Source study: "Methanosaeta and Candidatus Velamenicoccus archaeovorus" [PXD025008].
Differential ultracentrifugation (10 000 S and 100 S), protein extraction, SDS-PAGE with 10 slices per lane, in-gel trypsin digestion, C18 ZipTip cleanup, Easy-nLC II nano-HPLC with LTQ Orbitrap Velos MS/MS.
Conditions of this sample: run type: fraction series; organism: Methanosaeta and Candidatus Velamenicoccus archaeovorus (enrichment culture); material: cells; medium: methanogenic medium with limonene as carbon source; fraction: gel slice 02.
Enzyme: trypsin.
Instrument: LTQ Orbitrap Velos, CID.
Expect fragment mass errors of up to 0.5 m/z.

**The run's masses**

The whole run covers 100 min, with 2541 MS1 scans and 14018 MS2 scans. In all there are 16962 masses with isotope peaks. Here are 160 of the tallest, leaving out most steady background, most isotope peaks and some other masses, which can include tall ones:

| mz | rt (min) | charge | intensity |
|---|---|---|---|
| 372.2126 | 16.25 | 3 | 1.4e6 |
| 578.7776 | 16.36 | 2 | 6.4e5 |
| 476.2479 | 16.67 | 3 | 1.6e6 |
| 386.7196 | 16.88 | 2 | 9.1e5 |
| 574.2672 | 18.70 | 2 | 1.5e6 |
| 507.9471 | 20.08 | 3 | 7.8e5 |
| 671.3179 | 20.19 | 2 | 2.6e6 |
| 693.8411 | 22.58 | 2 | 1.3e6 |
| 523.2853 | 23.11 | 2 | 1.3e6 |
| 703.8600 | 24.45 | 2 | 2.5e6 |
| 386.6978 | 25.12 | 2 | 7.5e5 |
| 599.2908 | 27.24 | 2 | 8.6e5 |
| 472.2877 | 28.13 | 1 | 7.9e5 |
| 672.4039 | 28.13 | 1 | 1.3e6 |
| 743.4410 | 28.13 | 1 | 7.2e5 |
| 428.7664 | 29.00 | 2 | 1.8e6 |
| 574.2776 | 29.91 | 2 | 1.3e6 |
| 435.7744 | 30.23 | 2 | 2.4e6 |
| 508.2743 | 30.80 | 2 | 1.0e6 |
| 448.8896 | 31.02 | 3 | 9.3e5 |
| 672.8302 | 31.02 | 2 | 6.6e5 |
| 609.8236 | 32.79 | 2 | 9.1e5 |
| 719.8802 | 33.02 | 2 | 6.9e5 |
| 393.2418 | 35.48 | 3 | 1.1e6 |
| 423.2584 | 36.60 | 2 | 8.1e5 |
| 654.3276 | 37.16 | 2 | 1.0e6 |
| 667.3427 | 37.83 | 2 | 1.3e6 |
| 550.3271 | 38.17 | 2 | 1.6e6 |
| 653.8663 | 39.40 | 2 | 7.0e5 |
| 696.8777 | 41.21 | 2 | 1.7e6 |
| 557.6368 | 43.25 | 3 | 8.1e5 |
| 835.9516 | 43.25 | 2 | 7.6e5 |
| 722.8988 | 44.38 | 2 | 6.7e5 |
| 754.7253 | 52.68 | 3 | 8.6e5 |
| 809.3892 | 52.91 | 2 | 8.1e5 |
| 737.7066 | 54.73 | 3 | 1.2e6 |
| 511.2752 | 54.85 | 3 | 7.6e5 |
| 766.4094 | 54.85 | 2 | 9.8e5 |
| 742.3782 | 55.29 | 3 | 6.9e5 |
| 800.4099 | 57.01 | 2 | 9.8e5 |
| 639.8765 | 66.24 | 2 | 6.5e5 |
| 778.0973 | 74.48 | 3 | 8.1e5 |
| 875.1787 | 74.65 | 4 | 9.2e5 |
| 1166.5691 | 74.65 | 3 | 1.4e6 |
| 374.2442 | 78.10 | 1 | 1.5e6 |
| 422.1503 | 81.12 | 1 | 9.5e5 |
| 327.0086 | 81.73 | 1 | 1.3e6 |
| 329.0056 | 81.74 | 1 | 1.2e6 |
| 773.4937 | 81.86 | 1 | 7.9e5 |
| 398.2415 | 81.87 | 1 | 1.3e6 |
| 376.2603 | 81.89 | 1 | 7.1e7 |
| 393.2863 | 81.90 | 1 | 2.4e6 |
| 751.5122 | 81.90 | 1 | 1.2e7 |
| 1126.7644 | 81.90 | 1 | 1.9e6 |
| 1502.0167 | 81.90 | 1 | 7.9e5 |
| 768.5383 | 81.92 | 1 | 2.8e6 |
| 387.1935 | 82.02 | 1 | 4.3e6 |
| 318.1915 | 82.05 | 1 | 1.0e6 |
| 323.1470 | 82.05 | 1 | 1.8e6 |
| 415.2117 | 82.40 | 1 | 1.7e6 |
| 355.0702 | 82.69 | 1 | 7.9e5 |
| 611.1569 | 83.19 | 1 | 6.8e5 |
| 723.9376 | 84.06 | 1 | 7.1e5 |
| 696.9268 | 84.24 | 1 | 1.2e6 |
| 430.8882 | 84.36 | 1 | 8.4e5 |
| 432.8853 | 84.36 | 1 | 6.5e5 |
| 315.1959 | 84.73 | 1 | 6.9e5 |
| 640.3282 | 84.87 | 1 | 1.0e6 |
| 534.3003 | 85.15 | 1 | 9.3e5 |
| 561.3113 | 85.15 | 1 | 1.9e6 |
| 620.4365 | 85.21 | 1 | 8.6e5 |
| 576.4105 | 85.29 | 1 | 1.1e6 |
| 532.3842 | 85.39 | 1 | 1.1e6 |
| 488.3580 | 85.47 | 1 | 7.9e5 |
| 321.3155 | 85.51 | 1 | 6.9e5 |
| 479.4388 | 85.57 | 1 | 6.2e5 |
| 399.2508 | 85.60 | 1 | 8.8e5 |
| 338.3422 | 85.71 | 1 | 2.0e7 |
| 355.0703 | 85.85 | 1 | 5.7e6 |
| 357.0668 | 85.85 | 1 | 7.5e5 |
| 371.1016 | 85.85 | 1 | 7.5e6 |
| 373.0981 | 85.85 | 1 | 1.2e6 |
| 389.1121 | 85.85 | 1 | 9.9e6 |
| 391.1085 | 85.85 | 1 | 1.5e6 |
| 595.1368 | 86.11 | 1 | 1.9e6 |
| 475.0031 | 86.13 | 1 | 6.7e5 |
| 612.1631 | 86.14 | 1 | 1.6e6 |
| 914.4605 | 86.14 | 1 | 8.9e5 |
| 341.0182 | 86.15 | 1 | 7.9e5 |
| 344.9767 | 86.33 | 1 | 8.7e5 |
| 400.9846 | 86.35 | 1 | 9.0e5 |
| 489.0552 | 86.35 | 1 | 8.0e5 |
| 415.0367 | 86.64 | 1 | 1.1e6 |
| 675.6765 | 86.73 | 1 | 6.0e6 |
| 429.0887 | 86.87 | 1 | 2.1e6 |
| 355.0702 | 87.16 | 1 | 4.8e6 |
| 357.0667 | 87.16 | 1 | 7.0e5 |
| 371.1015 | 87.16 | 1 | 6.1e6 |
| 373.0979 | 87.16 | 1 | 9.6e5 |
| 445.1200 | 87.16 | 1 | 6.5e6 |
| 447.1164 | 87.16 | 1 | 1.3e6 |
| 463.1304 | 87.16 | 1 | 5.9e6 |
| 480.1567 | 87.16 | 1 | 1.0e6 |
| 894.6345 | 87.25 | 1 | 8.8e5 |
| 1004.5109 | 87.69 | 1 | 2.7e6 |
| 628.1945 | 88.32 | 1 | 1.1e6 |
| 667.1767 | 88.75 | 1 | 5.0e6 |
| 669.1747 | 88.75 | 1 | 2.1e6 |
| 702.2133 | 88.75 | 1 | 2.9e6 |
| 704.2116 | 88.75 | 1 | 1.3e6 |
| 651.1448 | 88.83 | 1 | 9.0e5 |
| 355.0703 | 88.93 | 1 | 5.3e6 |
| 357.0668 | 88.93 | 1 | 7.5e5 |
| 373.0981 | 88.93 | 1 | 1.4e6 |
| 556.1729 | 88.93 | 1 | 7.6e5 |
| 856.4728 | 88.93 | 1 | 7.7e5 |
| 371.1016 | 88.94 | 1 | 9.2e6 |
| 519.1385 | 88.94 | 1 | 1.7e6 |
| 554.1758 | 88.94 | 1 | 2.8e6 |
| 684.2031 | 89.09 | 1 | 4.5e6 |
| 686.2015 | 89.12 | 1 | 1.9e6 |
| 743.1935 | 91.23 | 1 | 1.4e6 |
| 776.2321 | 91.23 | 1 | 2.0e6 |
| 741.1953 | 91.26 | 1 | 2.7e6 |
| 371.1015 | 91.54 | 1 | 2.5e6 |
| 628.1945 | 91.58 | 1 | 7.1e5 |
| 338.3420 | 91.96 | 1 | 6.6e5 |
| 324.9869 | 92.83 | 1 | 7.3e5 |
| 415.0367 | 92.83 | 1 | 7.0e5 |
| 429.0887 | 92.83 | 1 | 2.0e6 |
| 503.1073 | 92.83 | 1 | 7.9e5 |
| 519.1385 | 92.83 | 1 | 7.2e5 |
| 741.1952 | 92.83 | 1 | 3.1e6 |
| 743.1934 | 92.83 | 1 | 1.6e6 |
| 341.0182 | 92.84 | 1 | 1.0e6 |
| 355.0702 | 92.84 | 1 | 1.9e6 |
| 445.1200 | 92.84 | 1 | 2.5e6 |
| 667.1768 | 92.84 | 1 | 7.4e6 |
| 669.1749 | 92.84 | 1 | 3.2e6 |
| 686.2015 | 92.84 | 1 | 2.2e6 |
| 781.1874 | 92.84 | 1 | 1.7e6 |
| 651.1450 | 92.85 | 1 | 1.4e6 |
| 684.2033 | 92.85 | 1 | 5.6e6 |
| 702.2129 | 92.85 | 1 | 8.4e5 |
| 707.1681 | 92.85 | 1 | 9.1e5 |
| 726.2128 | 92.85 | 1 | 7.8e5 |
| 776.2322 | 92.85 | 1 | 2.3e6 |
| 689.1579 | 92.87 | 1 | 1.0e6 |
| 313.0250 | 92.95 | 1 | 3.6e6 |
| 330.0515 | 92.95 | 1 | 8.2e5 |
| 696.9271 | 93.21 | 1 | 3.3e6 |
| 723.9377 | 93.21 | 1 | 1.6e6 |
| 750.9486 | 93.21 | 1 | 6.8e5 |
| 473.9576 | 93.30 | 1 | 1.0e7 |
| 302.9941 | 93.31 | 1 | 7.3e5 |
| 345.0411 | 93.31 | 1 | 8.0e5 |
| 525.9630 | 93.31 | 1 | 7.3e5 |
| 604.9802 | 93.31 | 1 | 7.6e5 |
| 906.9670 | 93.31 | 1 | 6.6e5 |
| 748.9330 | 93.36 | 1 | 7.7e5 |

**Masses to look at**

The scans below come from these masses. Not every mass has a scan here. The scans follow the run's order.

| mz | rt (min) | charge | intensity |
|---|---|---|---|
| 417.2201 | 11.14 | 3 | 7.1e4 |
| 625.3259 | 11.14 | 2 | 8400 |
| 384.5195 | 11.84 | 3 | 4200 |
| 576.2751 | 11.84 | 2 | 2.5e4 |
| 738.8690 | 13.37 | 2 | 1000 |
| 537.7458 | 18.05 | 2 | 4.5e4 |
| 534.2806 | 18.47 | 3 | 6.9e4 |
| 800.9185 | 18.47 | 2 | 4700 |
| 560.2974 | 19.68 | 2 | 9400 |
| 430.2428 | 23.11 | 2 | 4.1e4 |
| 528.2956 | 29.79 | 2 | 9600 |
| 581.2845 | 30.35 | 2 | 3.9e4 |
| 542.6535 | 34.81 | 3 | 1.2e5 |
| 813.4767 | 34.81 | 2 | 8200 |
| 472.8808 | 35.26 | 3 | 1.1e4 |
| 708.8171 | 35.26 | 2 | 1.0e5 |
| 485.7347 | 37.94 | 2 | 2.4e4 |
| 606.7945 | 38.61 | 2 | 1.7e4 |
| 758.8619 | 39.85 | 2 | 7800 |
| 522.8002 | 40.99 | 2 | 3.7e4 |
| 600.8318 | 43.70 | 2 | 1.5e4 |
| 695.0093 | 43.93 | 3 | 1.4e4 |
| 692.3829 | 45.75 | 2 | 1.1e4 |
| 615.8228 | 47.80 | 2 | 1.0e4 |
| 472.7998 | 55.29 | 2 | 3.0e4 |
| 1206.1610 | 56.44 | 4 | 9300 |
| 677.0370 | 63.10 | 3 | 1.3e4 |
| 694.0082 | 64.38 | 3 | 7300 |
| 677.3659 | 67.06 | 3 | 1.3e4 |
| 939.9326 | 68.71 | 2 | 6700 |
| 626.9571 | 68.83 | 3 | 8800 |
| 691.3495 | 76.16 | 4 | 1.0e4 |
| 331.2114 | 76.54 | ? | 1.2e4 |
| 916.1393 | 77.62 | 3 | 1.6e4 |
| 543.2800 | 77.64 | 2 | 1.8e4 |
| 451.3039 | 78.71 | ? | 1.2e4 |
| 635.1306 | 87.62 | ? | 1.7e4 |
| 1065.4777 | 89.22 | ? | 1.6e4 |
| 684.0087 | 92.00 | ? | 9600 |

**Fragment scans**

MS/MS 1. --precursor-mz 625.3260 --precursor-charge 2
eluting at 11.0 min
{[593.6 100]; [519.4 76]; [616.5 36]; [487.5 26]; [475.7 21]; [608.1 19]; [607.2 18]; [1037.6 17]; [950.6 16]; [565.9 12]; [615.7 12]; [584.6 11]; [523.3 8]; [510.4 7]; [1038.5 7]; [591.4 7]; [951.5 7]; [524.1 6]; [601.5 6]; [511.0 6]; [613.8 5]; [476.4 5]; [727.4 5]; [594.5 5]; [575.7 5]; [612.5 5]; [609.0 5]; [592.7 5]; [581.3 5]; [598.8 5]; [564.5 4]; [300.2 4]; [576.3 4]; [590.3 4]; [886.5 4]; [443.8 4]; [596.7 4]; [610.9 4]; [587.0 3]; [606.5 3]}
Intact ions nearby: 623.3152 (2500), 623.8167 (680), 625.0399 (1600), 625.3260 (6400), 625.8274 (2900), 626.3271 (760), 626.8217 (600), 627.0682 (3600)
Potential peptides: {"VISPSKDGATM(+15.99)K": "highly likely"}
Fragment assignments: 300.2 (b3+); 475.7 (y9++); 519.4 (y10++); 523.3 (y5+); 612.5 (b6+); 616.5 (prec-H2O++); 727.4 (b7+); 950.6 (y9+); 951.5 (y9+ M+1); 1037.6 (y10+); 1038.5 (y10+ M+1)

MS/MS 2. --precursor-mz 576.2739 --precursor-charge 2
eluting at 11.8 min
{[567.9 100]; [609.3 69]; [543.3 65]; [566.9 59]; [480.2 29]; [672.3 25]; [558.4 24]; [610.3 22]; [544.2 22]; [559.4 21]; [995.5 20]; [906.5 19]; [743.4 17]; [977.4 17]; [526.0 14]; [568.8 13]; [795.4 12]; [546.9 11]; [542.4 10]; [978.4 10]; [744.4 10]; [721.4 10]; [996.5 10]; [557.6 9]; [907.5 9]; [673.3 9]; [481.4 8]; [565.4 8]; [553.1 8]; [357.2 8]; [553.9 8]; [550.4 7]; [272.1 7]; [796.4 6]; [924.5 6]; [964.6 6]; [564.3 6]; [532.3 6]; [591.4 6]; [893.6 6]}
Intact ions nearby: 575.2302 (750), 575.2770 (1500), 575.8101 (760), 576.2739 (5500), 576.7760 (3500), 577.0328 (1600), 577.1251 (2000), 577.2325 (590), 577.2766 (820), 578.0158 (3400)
Potential peptides: {"RAEADEAYAR": "almost certain"}
Fragment assignments: 272.1 (b5++); 357.2 (b3+); 480.2 (y4+); 481.4 (y4+ M+1); 543.3 (b5+); 544.2 (b5+ M+1); 566.9 (prec-H2O++); 591.4 (y5-H2O+); 609.3 (y5+); 610.3 (y5+ M+1); 672.3 (b6+); 673.3 (b6+ M+1); 743.4 (b7+); 744.4 (b7+ M+1); 795.4 (y7+); 796.4 (y7+ M+1); 906.5 (b8+); 907.5 (b8+ M+1); 924.5 (y8+); 977.4 (b9+); 995.5 (y9+); 996.5 (y9+ M+1)

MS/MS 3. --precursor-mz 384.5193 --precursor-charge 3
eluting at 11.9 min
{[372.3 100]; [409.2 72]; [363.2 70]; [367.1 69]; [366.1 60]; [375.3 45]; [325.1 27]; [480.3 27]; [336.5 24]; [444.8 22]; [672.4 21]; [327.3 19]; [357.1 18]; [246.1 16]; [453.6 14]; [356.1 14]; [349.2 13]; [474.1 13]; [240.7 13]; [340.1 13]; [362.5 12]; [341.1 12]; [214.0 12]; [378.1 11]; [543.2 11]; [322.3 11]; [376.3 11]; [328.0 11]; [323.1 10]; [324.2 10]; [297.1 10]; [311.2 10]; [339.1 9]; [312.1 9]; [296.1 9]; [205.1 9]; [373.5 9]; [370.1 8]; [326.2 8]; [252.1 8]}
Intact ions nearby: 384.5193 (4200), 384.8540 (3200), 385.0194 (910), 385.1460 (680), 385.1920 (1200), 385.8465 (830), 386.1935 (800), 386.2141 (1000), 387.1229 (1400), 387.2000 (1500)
The same neutral mass as scan 2, in a different charge state and at about the same time. Recurring here: that scan's b3+, b5+ and y4+.
Potential peptides: {"RAEADEAYAR": "almost certain"}
Fragment assignments: 240.7 (y4++); 246.1 (y2+); 339.1 (b3-H2O+); 340.1 (b3-NH3+); 357.1 (b3+); 372.3 (b7++); 409.2 (y3+); 453.6 (b8++ or y8-H2O++); 480.3 (y4+); 543.2 (b5+)

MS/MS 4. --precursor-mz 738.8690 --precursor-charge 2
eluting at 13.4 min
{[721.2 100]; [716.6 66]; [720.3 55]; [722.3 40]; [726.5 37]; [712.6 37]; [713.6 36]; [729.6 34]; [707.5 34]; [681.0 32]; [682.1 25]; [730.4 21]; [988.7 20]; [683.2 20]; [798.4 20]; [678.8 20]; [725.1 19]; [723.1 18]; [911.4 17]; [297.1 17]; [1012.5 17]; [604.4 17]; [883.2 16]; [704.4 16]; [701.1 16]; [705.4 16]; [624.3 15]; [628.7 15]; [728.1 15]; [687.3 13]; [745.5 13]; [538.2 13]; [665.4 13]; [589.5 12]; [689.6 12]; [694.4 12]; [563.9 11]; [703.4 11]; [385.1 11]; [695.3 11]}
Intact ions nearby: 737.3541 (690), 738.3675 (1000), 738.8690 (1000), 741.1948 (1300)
Potential peptides: no confident match

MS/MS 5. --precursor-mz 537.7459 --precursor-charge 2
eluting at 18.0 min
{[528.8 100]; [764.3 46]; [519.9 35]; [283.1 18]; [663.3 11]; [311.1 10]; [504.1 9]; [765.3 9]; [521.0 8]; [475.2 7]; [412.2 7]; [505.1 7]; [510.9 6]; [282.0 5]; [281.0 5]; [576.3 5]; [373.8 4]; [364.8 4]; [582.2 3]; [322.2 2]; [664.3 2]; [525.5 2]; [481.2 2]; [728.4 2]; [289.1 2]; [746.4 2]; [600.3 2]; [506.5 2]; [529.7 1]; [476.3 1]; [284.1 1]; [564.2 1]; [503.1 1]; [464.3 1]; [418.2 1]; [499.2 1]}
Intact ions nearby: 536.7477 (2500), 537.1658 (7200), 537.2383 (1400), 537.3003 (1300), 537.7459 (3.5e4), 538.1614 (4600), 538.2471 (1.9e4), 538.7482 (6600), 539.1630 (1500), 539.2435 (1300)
Potential peptides: {"FYTSTGENR": "almost certain"}
Fragment assignments: 283.1 (a2+); 311.1 (b2+); 412.2 (b3+); 418.2 (y3+); 475.2 (y4+); 476.3 (y4+ M+1); 499.2 (b4+); 528.8 (prec-H2O++); 576.3 (y5+); 582.2 (b5-H2O+); 600.3 (b5+); 663.3 (y6+); 664.3 (y6+ M+1); 764.3 (y7+); 765.3 (y7+ M+1)

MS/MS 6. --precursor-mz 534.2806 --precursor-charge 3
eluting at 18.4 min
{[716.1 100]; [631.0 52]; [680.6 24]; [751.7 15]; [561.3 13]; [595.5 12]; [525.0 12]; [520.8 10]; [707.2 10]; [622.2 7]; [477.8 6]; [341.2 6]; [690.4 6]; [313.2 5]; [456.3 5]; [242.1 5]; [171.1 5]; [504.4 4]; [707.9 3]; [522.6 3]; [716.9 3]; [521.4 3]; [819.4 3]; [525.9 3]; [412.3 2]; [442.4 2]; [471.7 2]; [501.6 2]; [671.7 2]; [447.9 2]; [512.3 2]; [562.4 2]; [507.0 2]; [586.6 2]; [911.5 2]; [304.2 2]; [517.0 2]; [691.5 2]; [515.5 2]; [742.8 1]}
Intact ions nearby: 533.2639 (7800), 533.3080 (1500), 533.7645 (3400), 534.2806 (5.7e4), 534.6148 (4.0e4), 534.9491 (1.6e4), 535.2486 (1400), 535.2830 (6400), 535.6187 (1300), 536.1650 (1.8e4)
Potential peptides: {"VAAVANKQEEGSLER": "almost certain"}
Fragment assignments: 171.1 (b2+); 242.1 (b3+); 304.2 (y2+); 313.2 (a4+); 341.2 (b4+); 412.3 (b5+); 456.3 (b9++); 504.4 (y4+); 520.8 (b10++); 561.3 (y5+); 562.4 (y5+ M+1); 595.5 (y10++); 631.0 (y11++); 680.6 (y12++); 690.4 (y6+); 691.5 (y6+ M+1); 707.2 (y13-H2O++); 716.1 (y13++); 751.7 (y14++); 819.4 (y7+); 911.5 (b9+)

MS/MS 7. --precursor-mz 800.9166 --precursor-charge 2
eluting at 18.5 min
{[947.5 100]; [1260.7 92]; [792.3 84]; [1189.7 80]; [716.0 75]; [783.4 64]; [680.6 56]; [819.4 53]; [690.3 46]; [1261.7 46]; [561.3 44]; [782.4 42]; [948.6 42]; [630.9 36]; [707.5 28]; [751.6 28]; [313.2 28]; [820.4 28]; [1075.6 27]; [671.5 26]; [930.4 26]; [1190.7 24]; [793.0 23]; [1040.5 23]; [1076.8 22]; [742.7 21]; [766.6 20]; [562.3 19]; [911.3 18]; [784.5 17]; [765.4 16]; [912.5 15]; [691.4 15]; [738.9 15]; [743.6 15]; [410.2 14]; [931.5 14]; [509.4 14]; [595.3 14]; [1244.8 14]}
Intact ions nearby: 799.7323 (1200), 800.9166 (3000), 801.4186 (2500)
Same neutral mass as scan 6, in a different charge state and at about the same time. Shared peaks include scan 6's y5+, y6+, y7+, y10++, y11++, y12++, y13++ and y14++.
Potential peptides: {"VAAVANKQEEGSLER": "almost certain"}
Fragment assignments: 313.2 (a4+); 410.2 (y7++); 509.4 (b6-NH3+); 561.3 (y5+); 562.3 (y5+ M+1); 595.3 (y10++); 630.9 (y11++); 671.5 (y12-H2O++); 680.6 (y12++); 690.3 (y6+); 691.4 (y6+ M+1); 716.0 (y13++); 742.7 (y14-H2O++); 751.6 (y14++); 765.4 (b8-NH3+); 782.4 (b8+); 792.3 (prec-H2O++); 819.4 (y7+); 820.4 (y7+ M+1); 930.4 (y8-NH3+); 931.5 (y8-NH3+ M+1); 947.5 (y8+); 948.6 (y8+ M+1); 1040.5 (b10+); 1075.6 (y9+); 1189.7 (y10+); 1190.7 (y10+ M+1); 1260.7 (y11+); 1261.7 (y11+ M+1)

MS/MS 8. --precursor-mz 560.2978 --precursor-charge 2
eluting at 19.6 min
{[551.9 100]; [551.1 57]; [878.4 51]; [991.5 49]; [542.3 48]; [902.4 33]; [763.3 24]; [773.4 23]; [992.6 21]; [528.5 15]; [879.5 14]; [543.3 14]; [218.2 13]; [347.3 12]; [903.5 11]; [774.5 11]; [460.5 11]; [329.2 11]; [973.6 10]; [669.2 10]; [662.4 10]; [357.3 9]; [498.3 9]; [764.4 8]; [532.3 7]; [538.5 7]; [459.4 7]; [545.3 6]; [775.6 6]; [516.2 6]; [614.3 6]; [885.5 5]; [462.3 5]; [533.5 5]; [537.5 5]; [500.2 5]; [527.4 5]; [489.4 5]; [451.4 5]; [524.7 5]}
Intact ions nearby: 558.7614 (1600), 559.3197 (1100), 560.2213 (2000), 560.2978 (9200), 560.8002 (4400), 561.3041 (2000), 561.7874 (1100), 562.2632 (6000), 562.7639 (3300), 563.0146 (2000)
Potential peptides: {"KLDTSIDEAK": "almost certain"}
Fragment assignments: 218.2 (y2+); 329.2 (a3+ or y3-H2O+); 347.3 (y3+); 357.3 (b3+); 462.3 (y4+); 527.4 (b5-H2O+); 545.3 (b5+); 551.1 (prec-H2O++); 662.4 (y6+); 763.3 (y7+); 764.4 (y7+ M+1); 773.4 (b7+); 774.5 (b7+ M+1); 878.4 (y8+); 879.5 (y8+ M+1); 885.5 (b8-NH3+); 902.4 (b8+); 903.5 (b8+ M+1); 973.6 (b9+); 991.5 (y9+); 992.6 (y9+ M+1)

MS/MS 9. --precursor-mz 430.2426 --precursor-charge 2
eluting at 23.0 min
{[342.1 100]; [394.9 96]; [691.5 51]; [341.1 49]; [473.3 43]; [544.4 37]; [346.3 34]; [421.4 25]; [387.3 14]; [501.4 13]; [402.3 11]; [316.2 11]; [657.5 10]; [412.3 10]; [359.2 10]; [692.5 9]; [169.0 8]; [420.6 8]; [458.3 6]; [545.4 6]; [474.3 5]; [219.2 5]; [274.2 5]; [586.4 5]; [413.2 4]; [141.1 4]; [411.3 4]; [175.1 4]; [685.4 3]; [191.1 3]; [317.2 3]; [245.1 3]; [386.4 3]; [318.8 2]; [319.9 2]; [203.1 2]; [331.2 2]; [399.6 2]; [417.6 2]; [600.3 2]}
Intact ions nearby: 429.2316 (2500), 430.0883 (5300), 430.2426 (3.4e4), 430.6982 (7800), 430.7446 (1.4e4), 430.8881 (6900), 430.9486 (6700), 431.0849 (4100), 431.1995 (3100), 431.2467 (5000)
Potential peptides: {"APFAAQVR": "almost certain"}
Fragment assignments: 141.1 (a2+); 169.0 (b2+); 175.1 (y1+); 274.2 (y2+); 316.2 (b3+); 346.3 (y6++); 359.2 (a4+); 387.3 (b4+); 394.9 (y7++); 402.3 (y3+); 421.4 (prec-H2O++); 458.3 (b5+); 473.3 (y4+); 474.3 (y4+ M+1); 544.4 (y5+); 545.4 (y5+ M+1); 586.4 (b6+); 657.5 (a7+); 685.4 (b7+); 691.5 (y6+); 692.5 (y6+ M+1)

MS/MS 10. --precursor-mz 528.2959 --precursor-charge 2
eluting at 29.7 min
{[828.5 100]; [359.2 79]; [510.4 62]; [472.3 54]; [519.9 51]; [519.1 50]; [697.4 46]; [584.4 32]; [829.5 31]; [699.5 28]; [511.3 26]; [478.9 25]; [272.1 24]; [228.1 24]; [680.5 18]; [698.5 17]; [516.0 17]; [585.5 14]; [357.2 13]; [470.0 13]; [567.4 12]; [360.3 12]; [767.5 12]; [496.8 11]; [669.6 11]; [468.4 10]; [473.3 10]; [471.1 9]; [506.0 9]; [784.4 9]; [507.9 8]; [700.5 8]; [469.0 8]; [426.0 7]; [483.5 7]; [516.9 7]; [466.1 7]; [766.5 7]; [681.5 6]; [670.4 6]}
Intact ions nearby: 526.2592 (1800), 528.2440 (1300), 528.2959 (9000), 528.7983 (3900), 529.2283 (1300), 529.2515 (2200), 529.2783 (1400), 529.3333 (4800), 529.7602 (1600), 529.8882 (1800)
Potential peptides: {"VQENILSPR": "almost certain"}
Fragment assignments: 228.1 (b2+); 272.1 (y2+); 357.2 (b3+); 359.2 (y3+); 360.3 (y3+ M+1); 472.3 (y4+); 473.3 (y4+ M+1); 478.9 (y8++); 519.1 (prec-H2O++); 567.4 (y5-H2O+ or b5-NH3+); 584.4 (b5+); 697.4 (b6+); 698.5 (b6+ M+1); 699.5 (y6+); 700.5 (y6+ M+1); 766.5 (b7-H2O+); 767.5 (b7-NH3+); 784.4 (b7+); 828.5 (y7+); 829.5 (y7+ M+1)

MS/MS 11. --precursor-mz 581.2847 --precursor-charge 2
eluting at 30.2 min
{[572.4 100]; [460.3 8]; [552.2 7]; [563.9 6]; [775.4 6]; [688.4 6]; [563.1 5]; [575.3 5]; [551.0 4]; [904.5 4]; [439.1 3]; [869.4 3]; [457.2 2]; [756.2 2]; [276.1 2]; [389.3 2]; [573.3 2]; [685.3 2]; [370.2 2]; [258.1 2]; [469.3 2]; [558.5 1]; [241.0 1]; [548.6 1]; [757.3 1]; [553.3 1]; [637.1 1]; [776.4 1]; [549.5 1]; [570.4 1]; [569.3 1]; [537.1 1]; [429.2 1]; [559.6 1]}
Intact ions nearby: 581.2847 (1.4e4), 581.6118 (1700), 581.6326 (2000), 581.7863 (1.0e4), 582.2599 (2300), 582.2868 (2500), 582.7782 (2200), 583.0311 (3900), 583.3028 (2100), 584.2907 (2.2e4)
Potential peptides: {"QEESLDAIEK": "almost certain"}
Fragment assignments: 276.1 (y2+); 389.3 (y3+); 457.2 (b4-NH3+); 460.3 (y4+); 572.4 (prec-H2O++); 575.3 (y5+); 688.4 (y6+); 756.2 (b7-NH3+); 757.3 (b7-NH3+ M+1); 775.4 (y7+); 776.4 (y7+ M+1); 869.4 (b8-NH3+); 904.5 (y8+)

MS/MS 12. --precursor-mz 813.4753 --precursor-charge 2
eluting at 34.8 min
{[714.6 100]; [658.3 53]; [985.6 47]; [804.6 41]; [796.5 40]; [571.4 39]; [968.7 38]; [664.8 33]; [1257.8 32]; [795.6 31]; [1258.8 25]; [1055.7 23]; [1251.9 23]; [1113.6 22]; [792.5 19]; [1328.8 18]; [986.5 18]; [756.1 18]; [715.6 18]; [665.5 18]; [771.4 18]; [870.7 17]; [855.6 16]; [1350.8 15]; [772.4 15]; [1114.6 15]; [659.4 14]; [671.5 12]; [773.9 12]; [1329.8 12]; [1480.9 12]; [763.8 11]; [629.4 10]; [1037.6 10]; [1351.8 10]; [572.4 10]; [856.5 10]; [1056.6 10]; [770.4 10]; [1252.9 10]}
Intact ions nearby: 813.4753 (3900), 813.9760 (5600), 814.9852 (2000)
Potential peptides: {"VVVAGSKDVISPVVEK": "almost certain"}
Fragment assignments: 571.4 (y5+); 572.4 (y5+ M+1); 629.4 (y12++); 658.3 (y6+); 659.4 (y6+ M+1); 664.8 (y13++); 714.6 (y14++); 771.4 (y7+); 804.6 (prec-H2O++); 855.6 (b9+); 856.5 (b9+ M+1); 870.7 (y8+); 968.7 (b10+); 985.6 (y9+); 986.5 (y9+ M+1); 1037.6 (b11-H2O+); 1055.7 (b11+); 1056.6 (b11+ M+1); 1113.6 (y10+); 1114.6 (y10+ M+1); 1251.9 (b13+); 1252.9 (b13+ M+1); 1257.8 (y12+); 1258.8 (y12+ M+1); 1328.8 (y13+); 1329.8 (y13+ M+1); 1350.8 (b14+); 1351.8 (b14+ M+1)

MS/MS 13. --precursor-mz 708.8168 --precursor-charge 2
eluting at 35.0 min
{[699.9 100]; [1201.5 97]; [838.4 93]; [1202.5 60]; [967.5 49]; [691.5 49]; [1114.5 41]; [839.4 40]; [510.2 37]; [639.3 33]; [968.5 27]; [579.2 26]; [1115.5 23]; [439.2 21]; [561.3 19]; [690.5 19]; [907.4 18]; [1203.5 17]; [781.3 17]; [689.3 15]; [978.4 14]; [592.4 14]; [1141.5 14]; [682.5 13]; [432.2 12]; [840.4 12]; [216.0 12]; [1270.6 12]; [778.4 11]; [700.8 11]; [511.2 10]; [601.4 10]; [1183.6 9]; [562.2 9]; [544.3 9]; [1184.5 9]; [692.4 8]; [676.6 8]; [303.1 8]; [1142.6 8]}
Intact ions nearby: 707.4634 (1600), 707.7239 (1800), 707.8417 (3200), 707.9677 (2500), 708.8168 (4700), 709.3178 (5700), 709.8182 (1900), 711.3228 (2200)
Potential peptides: {"SQSFEGAAEAYEK": "almost certain"}
Fragment assignments: 216.0 (b2+); 303.1 (b3+); 432.2 (b4-H2O+); 439.2 (y3+); 510.2 (y4+); 511.2 (y4+ M+1); 561.3 (b5-H2O+); 579.2 (b5+); 592.4 (y11-H2O++); 601.4 (y11++); 639.3 (y5+); 689.3 (b7-H2O+); 699.9 (prec-H2O++); 778.4 (b8+); 781.3 (y7+); 838.4 (y8+); 839.4 (y8+ M+1); 907.4 (b9+); 967.5 (y9+); 968.5 (y9+ M+1); 978.4 (b10+); 1114.5 (y10+); 1115.5 (y10+ M+1); 1141.5 (b11+); 1142.6 (b11+ M+1); 1183.6 (y11-H2O+); 1201.5 (y11+); 1202.5 (y11+ M+1); 1270.6 (b12+)

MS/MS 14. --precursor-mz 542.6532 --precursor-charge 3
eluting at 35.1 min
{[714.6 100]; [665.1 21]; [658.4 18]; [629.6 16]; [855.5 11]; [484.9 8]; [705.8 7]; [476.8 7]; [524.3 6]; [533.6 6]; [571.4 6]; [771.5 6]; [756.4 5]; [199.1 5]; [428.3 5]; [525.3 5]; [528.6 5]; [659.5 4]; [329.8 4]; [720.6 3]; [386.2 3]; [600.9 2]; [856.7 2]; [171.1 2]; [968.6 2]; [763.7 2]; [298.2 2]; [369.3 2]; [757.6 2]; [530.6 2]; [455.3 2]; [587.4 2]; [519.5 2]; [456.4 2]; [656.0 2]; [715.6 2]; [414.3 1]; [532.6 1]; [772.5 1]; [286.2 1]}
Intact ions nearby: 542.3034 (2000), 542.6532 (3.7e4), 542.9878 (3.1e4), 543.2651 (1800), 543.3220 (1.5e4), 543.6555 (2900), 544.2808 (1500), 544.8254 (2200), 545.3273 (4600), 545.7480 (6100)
Same neutral mass as scan 12, in a different charge state and at about the same time. Recurring here: that scan's b9+, b10+, y5+, y6+, y7+, y12++, y13++ and y14++.
Potential peptides: {"VVVAGSKDVISPVVEK": "almost certain"}
Fragment assignments: 171.1 (a2+); 199.1 (b2+); 298.2 (b3+); 329.8 (y6++); 369.3 (b4+); 386.2 (y7++); 428.3 (b9++); 528.6 (b11++); 571.4 (y5+); 600.9 (y11++); 629.6 (y12++); 658.4 (y6+); 659.5 (y6+ M+1); 665.1 (y13++); 714.6 (y14++); 756.4 (b8+); 757.6 (b8+ M+1); 771.5 (y7+); 772.5 (y7+ M+1); 855.5 (b9+); 856.7 (b9+ M+1); 968.6 (b10+)

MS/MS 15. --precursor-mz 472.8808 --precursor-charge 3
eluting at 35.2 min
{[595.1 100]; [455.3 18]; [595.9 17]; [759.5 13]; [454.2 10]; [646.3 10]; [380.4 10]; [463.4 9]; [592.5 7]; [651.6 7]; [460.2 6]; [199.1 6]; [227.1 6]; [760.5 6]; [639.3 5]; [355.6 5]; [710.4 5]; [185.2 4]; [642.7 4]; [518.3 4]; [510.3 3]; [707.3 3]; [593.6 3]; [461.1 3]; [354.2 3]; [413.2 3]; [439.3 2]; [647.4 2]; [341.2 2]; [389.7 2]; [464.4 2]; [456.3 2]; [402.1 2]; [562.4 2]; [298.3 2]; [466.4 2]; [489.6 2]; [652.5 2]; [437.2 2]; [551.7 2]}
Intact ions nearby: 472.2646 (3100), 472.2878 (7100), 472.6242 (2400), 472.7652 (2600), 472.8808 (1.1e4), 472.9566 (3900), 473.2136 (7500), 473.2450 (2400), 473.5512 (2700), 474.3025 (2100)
The same neutral mass as scan 13, at another charge and at about the same time. Recurring here: scan 13's y3+, y4+ and y5+.
Potential peptides: {"SQSFEGAAEAYEK": "highly likely"}
Fragment assignments: 199.1 (b2-NH3+); 354.2 (b7++); 389.7 (b8++); 439.3 (y3+); 454.2 (b9++); 510.3 (y4+); 639.3 (y5+); 707.3 (b7+); 710.4 (y6+)

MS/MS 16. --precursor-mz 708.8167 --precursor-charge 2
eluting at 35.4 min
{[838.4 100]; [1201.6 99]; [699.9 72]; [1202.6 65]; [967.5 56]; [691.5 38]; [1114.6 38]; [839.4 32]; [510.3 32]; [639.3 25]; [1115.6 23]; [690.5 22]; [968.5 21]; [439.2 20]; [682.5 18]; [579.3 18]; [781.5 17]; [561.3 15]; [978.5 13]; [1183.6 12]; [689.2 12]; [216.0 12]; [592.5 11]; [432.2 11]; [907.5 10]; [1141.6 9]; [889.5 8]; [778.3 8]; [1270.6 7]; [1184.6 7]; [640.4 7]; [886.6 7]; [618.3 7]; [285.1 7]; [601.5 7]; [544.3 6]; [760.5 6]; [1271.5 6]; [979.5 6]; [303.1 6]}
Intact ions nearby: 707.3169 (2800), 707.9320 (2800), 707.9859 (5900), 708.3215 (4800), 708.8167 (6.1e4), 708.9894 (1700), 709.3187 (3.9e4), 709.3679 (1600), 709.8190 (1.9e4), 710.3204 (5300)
Same precursor as scan 13 and at about the same time. Shared peaks include scan 13's y4+, y5+, y7+, y8+, y9+, y10+, y11+ and y11++.
Potential peptides: {"SQSFEGAAEAYEK": "almost certain"}
Fragment assignments: 216.0 (b2+); 285.1 (b3-H2O+); 303.1 (b3+); 432.2 (b4-H2O+); 439.2 (y3+); 510.3 (y4+); 561.3 (b5-H2O+); 579.3 (b5+); 592.5 (y11-H2O++); 601.5 (y11++); 618.3 (b6-H2O+); 639.3 (y5+); 640.4 (y5+ M+1); 689.2 (b7-H2O+); 699.9 (prec-H2O++); 760.5 (b8-H2O+); 778.3 (b8+); 781.5 (y7+); 838.4 (y8+); 839.4 (y8+ M+1); 889.5 (b9-H2O+); 907.5 (b9+); 967.5 (y9+); 968.5 (y9+ M+1); 978.5 (b10+); 979.5 (b10+ M+1); 1114.6 (y10+); 1115.6 (y10+ M+1); 1141.6 (b11+); 1183.6 (y11-H2O+); 1201.6 (y11+); 1202.6 (y11+ M+1); 1270.6 (b12+); 1271.5 (b12+ M+1)

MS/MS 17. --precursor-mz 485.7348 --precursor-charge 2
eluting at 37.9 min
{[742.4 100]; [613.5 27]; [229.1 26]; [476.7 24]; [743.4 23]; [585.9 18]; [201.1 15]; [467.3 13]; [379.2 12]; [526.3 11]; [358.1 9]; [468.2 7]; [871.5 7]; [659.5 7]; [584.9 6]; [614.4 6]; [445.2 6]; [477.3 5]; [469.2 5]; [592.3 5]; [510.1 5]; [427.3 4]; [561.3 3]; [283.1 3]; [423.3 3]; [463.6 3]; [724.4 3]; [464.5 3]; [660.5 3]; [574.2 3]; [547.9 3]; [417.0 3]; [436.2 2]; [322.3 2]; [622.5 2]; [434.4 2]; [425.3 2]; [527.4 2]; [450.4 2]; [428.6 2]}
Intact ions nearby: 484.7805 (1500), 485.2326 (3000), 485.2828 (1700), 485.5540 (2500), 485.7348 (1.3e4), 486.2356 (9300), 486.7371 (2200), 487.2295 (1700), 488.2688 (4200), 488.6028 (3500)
Potential peptides: {"VEESFGFR": "almost certain"}
Fragment assignments: 201.1 (a2+); 229.1 (b2+); 322.3 (y2+); 358.1 (b3+); 379.2 (y3+); 436.2 (y7++); 445.2 (b4+); 476.7 (prec-H2O++); 526.3 (y4+); 527.4 (y4+ M+1); 574.2 (b5-H2O+); 592.3 (b5+); 613.5 (y5+); 614.4 (y5+ M+1); 724.4 (y6-H2O+); 742.4 (y6+); 743.4 (y6+ M+1); 871.5 (y7+)

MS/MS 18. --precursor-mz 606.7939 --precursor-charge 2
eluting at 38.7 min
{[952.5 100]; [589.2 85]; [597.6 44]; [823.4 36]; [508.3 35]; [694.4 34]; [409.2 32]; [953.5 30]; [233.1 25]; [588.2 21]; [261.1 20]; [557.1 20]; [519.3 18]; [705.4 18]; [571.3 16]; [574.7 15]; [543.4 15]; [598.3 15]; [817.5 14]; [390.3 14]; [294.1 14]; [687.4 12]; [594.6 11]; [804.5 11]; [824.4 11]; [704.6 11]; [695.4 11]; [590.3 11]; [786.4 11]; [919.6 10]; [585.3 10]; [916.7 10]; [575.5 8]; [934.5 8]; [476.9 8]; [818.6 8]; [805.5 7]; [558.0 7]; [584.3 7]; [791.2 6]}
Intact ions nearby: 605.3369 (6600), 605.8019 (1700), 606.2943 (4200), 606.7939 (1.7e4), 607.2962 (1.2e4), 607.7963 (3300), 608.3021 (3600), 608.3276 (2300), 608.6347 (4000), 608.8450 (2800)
Potential peptides: {"FLEESVVDM(+15.99)K": "almost certain"}
Fragment assignments: 233.1 (a2+); 261.1 (b2+); 294.1 (y2+); 390.3 (b3+); 409.2 (y3+); 476.9 (y8++); 508.3 (y4+); 519.3 (b4+); 597.6 (prec-H2O++); 687.4 (b6-H2O+); 694.4 (y6+); 695.4 (y6+ M+1); 705.4 (b6+); 786.4 (b7-H2O+); 804.5 (b7+); 823.4 (y7+); 824.4 (y7+ M+1); 919.6 (b8+); 934.5 (y8-H2O+); 952.5 (y8+); 953.5 (y8+ M+1)

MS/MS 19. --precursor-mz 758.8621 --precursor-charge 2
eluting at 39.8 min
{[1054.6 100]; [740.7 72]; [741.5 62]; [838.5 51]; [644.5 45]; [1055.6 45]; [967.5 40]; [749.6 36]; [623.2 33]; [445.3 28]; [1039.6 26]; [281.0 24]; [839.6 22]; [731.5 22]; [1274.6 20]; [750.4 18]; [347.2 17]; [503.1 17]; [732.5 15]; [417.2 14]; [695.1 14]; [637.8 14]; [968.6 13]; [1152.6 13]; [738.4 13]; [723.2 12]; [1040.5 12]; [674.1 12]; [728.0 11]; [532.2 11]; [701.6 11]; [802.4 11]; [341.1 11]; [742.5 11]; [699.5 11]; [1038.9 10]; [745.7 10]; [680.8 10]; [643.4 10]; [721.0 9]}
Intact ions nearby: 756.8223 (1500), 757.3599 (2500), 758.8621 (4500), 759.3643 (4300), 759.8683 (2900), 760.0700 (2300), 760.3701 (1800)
Potential peptides: {"ELGYSESQYIEAK": "almost certain"}
Fragment assignments: 347.2 (y3+); 445.3 (b4-H2O+); 532.2 (b5-H2O+); 623.2 (y5+); 637.8 (y11++); 738.4 (a7+); 749.6 (prec-H2O++); 838.5 (y7+); 839.6 (y7+ M+1); 967.5 (y8+); 968.6 (y8+ M+1); 1054.6 (y9+); 1055.6 (y9+ M+1); 1152.6 (b10-H2O+); 1274.6 (y11+)

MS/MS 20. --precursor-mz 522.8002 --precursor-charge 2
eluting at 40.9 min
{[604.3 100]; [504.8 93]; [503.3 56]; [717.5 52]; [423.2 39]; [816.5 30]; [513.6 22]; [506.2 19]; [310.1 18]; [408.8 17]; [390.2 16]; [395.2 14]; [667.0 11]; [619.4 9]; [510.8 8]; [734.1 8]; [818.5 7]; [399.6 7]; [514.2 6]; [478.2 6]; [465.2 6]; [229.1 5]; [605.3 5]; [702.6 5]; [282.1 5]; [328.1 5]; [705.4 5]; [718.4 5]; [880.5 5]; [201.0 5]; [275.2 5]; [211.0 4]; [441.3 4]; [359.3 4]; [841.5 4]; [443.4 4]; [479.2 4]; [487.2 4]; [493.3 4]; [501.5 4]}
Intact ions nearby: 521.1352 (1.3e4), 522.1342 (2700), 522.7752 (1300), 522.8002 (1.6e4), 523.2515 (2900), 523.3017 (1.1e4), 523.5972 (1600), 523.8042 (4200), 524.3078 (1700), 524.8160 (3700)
Potential peptides: {"EVVLTLDGAK": "highly likely"}
Fragment assignments: 229.1 (b2+); 275.2 (y3+); 310.1 (b3-H2O+); 328.1 (b3+); 359.3 (y7++); 390.2 (y4+); 408.8 (y8++); 423.2 (b4-H2O+); 441.3 (b4+); 503.3 (y5+); 513.6 (prec-H2O++); 604.3 (y6+); 605.3 (y6+ M+1); 717.5 (y7+); 718.4 (y7+ M+1); 816.5 (y8+); 880.5 (b9-H2O+)

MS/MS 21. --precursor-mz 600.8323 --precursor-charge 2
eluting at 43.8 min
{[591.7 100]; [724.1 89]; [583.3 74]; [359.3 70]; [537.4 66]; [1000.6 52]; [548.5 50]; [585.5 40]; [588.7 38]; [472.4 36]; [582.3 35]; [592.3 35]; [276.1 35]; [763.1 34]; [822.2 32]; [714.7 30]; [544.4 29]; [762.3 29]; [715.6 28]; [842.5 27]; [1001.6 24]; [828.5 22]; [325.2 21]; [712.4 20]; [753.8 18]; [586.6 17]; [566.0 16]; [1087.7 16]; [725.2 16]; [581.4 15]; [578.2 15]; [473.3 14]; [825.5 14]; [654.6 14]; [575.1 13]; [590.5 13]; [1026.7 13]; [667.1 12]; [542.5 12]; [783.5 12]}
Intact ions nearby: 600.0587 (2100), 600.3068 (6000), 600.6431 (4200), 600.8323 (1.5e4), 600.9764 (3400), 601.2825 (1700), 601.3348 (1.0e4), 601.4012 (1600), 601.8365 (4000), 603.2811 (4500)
Potential peptides: {"LSGDNELIAIR": "almost certain"}
Fragment assignments: 359.3 (y3+); 472.4 (y4+); 473.3 (y4+ M+1); 544.4 (y10++); 585.5 (y5+); 586.6 (y5+ M+1); 591.7 (prec-H2O++); 712.4 (b7-NH3+); 825.5 (b8-NH3+); 828.5 (y7+); 842.5 (b8+); 1000.6 (y9+); 1001.6 (y9+ M+1); 1026.7 (b10+); 1087.7 (y10+)

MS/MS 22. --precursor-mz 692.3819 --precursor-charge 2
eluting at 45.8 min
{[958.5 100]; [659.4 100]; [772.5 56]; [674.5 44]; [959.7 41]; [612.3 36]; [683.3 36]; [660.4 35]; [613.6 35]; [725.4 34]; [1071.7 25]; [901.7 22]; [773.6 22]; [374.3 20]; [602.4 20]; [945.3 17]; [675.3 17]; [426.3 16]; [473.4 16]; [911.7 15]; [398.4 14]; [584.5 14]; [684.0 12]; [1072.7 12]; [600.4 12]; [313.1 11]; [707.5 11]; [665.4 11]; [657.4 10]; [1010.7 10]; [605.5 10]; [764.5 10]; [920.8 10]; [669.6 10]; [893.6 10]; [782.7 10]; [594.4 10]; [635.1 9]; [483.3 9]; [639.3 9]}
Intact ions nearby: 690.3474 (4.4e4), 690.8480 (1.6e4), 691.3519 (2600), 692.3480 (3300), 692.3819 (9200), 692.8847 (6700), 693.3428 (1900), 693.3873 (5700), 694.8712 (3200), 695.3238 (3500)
Potential peptides: {"LAGALGEIGEVQAR": "almost certain"}
Fragment assignments: 313.1 (b4+); 374.3 (y3+); 398.4 (a5+); 426.3 (b5+); 473.4 (y4+); 483.3 (b6+); 594.4 (b7-H2O+); 600.4 (y12++); 602.4 (y5+); 612.3 (b7+); 659.4 (y6+); 660.4 (y6+ M+1); 683.3 (prec-H2O++); 707.5 (b8-H2O+); 725.4 (b8+); 764.5 (b9-H2O+); 772.5 (y7+); 773.6 (y7+ M+1); 893.6 (b10-H2O+); 901.7 (y8+); 911.7 (b10+); 958.5 (y9+); 959.7 (y9+ M+1); 1010.7 (b11+); 1071.7 (y10+); 1072.7 (y10+ M+1)

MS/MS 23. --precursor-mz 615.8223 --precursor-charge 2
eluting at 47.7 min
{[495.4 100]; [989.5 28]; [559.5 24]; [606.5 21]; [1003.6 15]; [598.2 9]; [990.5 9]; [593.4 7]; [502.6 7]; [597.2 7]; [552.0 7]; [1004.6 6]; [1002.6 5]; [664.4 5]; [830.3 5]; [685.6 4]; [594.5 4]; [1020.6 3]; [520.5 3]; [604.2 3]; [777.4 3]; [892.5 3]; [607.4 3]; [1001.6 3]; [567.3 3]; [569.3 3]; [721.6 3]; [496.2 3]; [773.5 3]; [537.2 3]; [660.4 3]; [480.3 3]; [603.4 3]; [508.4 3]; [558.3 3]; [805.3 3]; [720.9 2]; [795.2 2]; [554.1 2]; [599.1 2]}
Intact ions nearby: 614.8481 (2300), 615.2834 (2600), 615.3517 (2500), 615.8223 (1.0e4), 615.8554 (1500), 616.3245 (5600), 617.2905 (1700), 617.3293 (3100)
Potential peptides: {"AGIPDLALDM(+15.99)AK": "almost certain"}
Fragment assignments: 480.3 (y4+); 495.4 (y9++); 567.3 (b6+); 593.4 (y5+); 594.5 (y5+ M+1); 606.5 (prec-H2O++); 664.4 (y6+); 777.4 (y7+); 892.5 (y8+); 989.5 (y9+); 990.5 (y9+ M+1)

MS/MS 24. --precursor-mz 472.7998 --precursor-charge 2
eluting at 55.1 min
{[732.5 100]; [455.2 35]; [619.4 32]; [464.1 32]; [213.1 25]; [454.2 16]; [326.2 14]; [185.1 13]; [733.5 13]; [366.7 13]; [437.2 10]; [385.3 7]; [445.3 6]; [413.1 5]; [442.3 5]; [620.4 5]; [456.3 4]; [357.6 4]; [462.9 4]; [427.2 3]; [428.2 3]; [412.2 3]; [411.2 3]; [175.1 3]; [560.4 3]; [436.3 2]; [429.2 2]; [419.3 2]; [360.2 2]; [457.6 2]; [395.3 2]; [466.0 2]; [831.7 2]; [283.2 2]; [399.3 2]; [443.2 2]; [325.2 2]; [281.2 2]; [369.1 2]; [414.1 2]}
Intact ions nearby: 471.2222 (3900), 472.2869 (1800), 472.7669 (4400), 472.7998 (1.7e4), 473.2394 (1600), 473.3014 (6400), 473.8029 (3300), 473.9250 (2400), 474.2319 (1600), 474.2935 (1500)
Potential peptides: {"IVLFSPLR": "almost certain"}
Fragment assignments: 175.1 (y1+); 185.1 (a2+); 213.1 (b2+); 326.2 (b3+); 366.7 (y6++); 385.3 (y3+); 445.3 (a4+); 454.2 (y4-H2O+); 455.2 (y4-NH3+ or b4-H2O+); 464.1 (prec-H2O++); 560.4 (b5+); 619.4 (y5+); 620.4 (y5+ M+1); 732.5 (y6+); 733.5 (y6+ M+1)

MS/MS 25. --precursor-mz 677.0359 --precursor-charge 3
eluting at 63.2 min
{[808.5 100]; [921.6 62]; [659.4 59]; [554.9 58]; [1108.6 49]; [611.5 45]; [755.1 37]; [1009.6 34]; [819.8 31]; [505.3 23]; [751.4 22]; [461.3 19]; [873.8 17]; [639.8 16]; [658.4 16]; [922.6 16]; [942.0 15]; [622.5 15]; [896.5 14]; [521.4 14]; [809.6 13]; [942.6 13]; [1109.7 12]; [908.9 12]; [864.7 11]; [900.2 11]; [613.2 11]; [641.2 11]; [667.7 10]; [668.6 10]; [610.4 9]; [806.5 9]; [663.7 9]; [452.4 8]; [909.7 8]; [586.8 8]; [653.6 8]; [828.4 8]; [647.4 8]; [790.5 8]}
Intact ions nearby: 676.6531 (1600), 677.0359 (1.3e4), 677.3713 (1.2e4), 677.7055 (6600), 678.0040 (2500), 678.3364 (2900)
Potential peptides: {"VLAPNGTENLVIGETFNIK": "almost certain"}
Fragment assignments: 461.3 (y8++); 505.3 (b10++); 521.4 (y4+); 554.9 (b11++); 611.5 (b12++); 622.5 (y5+); 639.8 (b13++); 751.4 (y6+); 755.1 (b15++); 790.5 (y7-H2O+); 808.5 (y7+); 809.6 (y7+ M+1); 828.4 (b16++); 864.7 (y16-H2O++); 873.8 (y16++); 896.5 (b9+); 908.9 (y17++); 921.6 (y8+); 922.6 (y8+ M+1); 942.0 (b18++); 1009.6 (b10+); 1108.6 (b11+); 1109.7 (b11+ M+1)

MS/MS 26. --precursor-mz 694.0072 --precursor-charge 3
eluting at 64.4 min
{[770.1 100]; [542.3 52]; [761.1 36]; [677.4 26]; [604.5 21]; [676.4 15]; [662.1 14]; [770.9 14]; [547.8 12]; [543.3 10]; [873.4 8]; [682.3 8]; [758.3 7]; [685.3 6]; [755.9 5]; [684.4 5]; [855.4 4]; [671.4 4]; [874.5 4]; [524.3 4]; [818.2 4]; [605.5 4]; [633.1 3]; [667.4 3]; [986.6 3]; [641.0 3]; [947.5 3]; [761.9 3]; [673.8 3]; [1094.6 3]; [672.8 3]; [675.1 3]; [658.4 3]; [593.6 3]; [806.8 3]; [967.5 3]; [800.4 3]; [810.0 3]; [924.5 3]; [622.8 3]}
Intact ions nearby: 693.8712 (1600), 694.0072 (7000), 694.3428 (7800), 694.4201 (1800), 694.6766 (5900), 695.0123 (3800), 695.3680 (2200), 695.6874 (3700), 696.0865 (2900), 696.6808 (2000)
Potential peptides: {"RPDGQVFFFLDSEPPNSK": "almost certain"}
Fragment assignments: 524.3 (y5-H2O+); 542.3 (y5+); 543.3 (y5+ M+1); 547.8 (b9++); 604.5 (b10++); 641.0 (y11++); 662.1 (b11++); 671.4 (y6+); 758.3 (y7+); 761.1 (b13-H2O++); 770.1 (b13++); 800.4 (b7+); 855.4 (y8-H2O+); 873.4 (y8+); 874.5 (y8+ M+1); 947.5 (b8+); 967.5 (b17++); 986.6 (y9+); 1094.6 (b9+)

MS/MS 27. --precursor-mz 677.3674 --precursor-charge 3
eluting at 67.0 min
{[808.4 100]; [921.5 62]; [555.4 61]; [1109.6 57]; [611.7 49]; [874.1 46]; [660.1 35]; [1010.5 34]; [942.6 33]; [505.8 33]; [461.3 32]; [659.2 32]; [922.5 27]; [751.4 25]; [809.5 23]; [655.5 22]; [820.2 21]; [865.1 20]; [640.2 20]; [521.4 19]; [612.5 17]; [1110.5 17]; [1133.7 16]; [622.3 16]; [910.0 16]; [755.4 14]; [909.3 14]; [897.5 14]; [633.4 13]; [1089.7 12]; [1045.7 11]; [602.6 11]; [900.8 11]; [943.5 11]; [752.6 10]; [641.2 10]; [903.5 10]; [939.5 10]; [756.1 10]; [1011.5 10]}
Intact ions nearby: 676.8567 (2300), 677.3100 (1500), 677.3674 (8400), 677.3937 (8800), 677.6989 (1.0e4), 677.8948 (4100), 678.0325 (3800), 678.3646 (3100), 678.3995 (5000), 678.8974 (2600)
Compared with scan 25, the neutral mass is about 0.99 Da heavier. Shared peaks include that scan's b12++, y4+, y5+, y6+, y7+, y8+, y8++ and y16++.
Potential peptides: {"VLAPN(+0.98)GTENLVIGETFNIK": "more likely than not", "VLAPNGTEN(+0.98)LVIGETFNIK": "less likely"}
Positional isomers that this scan does not fully resolve.
Fragment assignments for the leading candidate: 461.3 (y8++); 505.8 (b10++); 521.4 (y4+); 555.4 (b11++); 611.7 (b12++); 622.3 (y5+); 751.4 (y6+); 752.6 (y6+ M+1); 755.4 (b15++ or a8+); 808.4 (y7+); 809.5 (y7+ M+1); 865.1 (y16-H2O++); 874.1 (y16++); 897.5 (b9+); 903.5 (y8-H2O+); 921.5 (y8+); 922.5 (y8+ M+1); 942.6 (b18++); 1010.5 (b10+); 1011.5 (b10+ M+1); 1109.6 (b11+); 1110.5 (b11+ M+1); 1133.7 (y10+)

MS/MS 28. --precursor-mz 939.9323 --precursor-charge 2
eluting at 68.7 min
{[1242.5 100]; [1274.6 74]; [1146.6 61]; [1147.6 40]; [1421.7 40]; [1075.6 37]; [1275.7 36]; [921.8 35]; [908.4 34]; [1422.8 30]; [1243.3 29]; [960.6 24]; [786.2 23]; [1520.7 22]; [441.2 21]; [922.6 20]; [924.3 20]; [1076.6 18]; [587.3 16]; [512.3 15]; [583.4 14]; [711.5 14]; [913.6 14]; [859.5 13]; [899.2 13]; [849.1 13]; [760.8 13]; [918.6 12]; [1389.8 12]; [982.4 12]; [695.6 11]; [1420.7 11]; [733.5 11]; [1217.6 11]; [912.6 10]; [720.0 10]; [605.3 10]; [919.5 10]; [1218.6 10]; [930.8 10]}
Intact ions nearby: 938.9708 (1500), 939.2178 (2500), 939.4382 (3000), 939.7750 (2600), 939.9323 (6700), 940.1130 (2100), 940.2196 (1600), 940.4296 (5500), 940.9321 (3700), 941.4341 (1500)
Potential peptides: {"ATGEVM(+15.99)GAADTFEAAFFK": "almost certain"}
Fragment assignments: 441.2 (y3+); 512.3 (y4+); 583.4 (y5+); 587.3 (b6-H2O+); 605.3 (b6+); 711.5 (y13++); 733.5 (b8+); 760.8 (y14++); 859.5 (y7+); 930.8 (prec-H2O++); 960.6 (y8+); 1075.6 (y9+); 1076.6 (y9+ M+1); 1146.6 (y10+); 1147.6 (y10+ M+1); 1217.6 (y11+); 1218.6 (y11+ M+1); 1274.6 (y12+); 1275.7 (y12+ M+1); 1420.7 (b15-H2O+); 1421.7 (y13+); 1422.8 (y13+ M+1); 1520.7 (y14+)

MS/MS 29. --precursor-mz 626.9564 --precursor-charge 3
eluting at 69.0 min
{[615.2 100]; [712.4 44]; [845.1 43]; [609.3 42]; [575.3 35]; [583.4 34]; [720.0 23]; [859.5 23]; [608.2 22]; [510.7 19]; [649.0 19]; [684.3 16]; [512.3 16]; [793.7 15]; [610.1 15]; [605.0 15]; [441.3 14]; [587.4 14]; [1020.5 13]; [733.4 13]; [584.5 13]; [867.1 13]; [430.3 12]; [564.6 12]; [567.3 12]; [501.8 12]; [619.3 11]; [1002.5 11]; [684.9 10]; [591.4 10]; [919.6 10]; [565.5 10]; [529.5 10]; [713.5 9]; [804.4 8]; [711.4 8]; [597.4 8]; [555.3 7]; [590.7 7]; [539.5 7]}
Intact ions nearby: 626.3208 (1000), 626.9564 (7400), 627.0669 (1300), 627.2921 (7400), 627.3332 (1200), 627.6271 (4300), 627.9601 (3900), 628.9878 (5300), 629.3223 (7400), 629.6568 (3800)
Same neutral mass as scan 28, at another charge and at about the same time. Shared peaks include that scan's b8+, y3+, y4+, y5+ and y7+.
Potential peptides: {"ATGEVM(+15.99)GAADTFEAAFFK": "almost certain"}
Fragment assignments: 430.3 (a5+ or y7++); 441.3 (y3+); 501.8 (b11-H2O++); 510.7 (b11++); 512.3 (y4+); 575.3 (b12-H2O++); 583.4 (y5+); 609.3 (y11++); 649.0 (b13++); 684.3 (b14++); 712.4 (y6+); 713.5 (y6+ M+1); 720.0 (b15++); 733.4 (b8+); 793.7 (b16++); 804.4 (b9+); 845.1 (y16-H2O++); 859.5 (y7+); 867.1 (b17++); 1002.5 (b11-H2O+); 1020.5 (b11+)

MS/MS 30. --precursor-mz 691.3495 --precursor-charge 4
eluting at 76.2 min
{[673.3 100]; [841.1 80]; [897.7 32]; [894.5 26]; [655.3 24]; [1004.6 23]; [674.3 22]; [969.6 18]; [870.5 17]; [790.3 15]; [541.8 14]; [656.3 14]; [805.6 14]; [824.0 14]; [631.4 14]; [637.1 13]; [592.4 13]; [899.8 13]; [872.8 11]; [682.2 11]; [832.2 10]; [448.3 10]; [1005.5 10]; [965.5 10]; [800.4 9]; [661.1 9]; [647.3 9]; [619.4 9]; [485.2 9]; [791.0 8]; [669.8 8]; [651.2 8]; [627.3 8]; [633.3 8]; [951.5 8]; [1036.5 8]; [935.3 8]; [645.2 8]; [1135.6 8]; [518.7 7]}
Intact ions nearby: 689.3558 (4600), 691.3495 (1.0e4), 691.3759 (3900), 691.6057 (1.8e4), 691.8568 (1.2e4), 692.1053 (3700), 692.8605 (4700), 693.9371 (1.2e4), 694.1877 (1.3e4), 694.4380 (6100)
Potential peptides: {"VTLDNIVDVITDETVVAAGEM(+15.99)ITAEK": "highly likely"}
Fragment assignments: 448.3 (y4+); 518.7 (y10++); 790.3 (y15++); 805.6 (b15-H2O++); 841.1 (y16++); 870.5 (b8+); 894.5 (y8+); 897.7 (y17++); 899.8 (b17++); 935.3 (b18++); 951.5 (b9-H2O+); 965.5 (y9+); 969.6 (b9+); 1004.6 (y19++); 1036.5 (y10+); 1135.6 (y11+)

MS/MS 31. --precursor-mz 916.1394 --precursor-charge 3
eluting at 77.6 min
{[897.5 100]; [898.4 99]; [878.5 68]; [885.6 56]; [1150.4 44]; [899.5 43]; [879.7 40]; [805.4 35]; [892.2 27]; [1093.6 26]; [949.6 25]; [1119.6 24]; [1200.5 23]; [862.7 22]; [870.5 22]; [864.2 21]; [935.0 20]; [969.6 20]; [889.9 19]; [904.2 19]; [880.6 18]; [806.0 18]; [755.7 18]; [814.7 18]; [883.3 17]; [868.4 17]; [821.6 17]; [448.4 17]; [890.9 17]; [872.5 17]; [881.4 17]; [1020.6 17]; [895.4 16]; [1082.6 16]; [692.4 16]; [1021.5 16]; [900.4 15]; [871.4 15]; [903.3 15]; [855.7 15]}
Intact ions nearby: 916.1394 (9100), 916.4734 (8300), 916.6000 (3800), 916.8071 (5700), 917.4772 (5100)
Against scan 30, the neutral mass is about 15.97 Da lighter. The peaks in common include that scan's b8+, b9+, b18++ and y4+. Shifted by that mass: scan 30's y8+ to 878.5, y9+ to 949.6, y10+ to 1020.6, y11+ to 1119.6.
Potential peptides: {"VTLDNIVDVITDETVVAAGEMITAEK": "highly likely"}
Fragment assignments: 448.4 (y4+); 692.4 (y6+); 805.4 (b15-H2O++); 814.7 (b15++); 821.6 (y7+); 864.2 (b16++); 870.5 (b8+); 871.4 (b8+ M+1); 878.5 (y8+); 879.7 (y8+ M+1); 935.0 (b18++); 949.6 (y9+); 969.6 (b9+); 1020.6 (y10+); 1082.6 (b10+); 1093.6 (b21++ or y21-H2O++); 1119.6 (y11+); 1150.4 (b22++)

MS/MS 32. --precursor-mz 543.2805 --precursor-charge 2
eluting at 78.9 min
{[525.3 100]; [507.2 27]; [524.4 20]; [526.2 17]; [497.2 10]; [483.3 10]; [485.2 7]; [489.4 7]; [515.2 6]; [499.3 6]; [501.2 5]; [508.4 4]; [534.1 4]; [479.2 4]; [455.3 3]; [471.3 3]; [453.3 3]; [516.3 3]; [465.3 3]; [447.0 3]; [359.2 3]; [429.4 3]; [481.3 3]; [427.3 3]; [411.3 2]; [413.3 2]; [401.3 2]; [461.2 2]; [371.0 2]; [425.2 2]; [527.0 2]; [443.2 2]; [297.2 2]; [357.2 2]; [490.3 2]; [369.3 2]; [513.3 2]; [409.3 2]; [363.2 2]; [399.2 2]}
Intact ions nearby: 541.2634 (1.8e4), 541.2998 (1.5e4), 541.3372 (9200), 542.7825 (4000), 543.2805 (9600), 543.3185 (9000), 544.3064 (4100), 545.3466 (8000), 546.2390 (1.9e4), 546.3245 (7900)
Potential peptides: no confident match

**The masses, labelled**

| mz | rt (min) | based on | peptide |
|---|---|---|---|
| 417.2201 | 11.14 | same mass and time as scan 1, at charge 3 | VISPSKDGATM(+15.99)K |
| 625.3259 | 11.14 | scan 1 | VISPSKDGATM(+15.99)K |
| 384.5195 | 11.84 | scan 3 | RAEADEAYAR |
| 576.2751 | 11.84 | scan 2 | RAEADEAYAR |
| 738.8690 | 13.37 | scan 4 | unassigned |
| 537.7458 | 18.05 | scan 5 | FYTSTGENR |
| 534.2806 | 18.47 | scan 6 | VAAVANKQEEGSLER |
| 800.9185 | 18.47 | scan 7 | VAAVANKQEEGSLER |
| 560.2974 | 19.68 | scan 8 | KLDTSIDEAK |
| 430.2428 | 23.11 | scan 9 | APFAAQVR |
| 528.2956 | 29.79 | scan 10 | VQENILSPR |
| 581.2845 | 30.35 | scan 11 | QEESLDAIEK |
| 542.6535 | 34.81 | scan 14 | VVVAGSKDVISPVVEK |
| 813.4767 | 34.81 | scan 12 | VVVAGSKDVISPVVEK |
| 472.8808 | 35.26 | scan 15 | SQSFEGAAEAYEK |
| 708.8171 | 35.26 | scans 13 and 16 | SQSFEGAAEAYEK |
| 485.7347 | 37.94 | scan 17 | VEESFGFR |
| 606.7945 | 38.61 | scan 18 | FLEESVVDM(+15.99)K |
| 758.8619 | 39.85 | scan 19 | ELGYSESQYIEAK |
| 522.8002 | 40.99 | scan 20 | EVVLTLDGAK |
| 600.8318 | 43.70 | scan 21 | LSGDNELIAIR |
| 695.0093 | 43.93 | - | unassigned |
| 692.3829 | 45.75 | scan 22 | LAGALGEIGEVQAR |
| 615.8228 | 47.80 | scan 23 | AGIPDLALDM(+15.99)AK |
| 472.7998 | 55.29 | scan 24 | IVLFSPLR |
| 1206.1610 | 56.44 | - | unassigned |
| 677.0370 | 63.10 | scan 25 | VLAPNGTENLVIGETFNIK |
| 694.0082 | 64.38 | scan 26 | RPDGQVFFFLDSEPPNSK |
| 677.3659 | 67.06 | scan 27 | VLAPN(+0.98)GTENLVIGETFNIK (site uncertain) |
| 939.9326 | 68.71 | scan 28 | ATGEVM(+15.99)GAADTFEAAFFK |
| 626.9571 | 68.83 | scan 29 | ATGEVM(+15.99)GAADTFEAAFFK |
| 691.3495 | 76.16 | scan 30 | VTLDNIVDVITDETVVAAGEM(+15.99)ITAEK |
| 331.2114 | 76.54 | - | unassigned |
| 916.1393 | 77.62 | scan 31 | VTLDNIVDVITDETVVAAGEMITAEK |
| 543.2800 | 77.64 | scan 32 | unassigned |
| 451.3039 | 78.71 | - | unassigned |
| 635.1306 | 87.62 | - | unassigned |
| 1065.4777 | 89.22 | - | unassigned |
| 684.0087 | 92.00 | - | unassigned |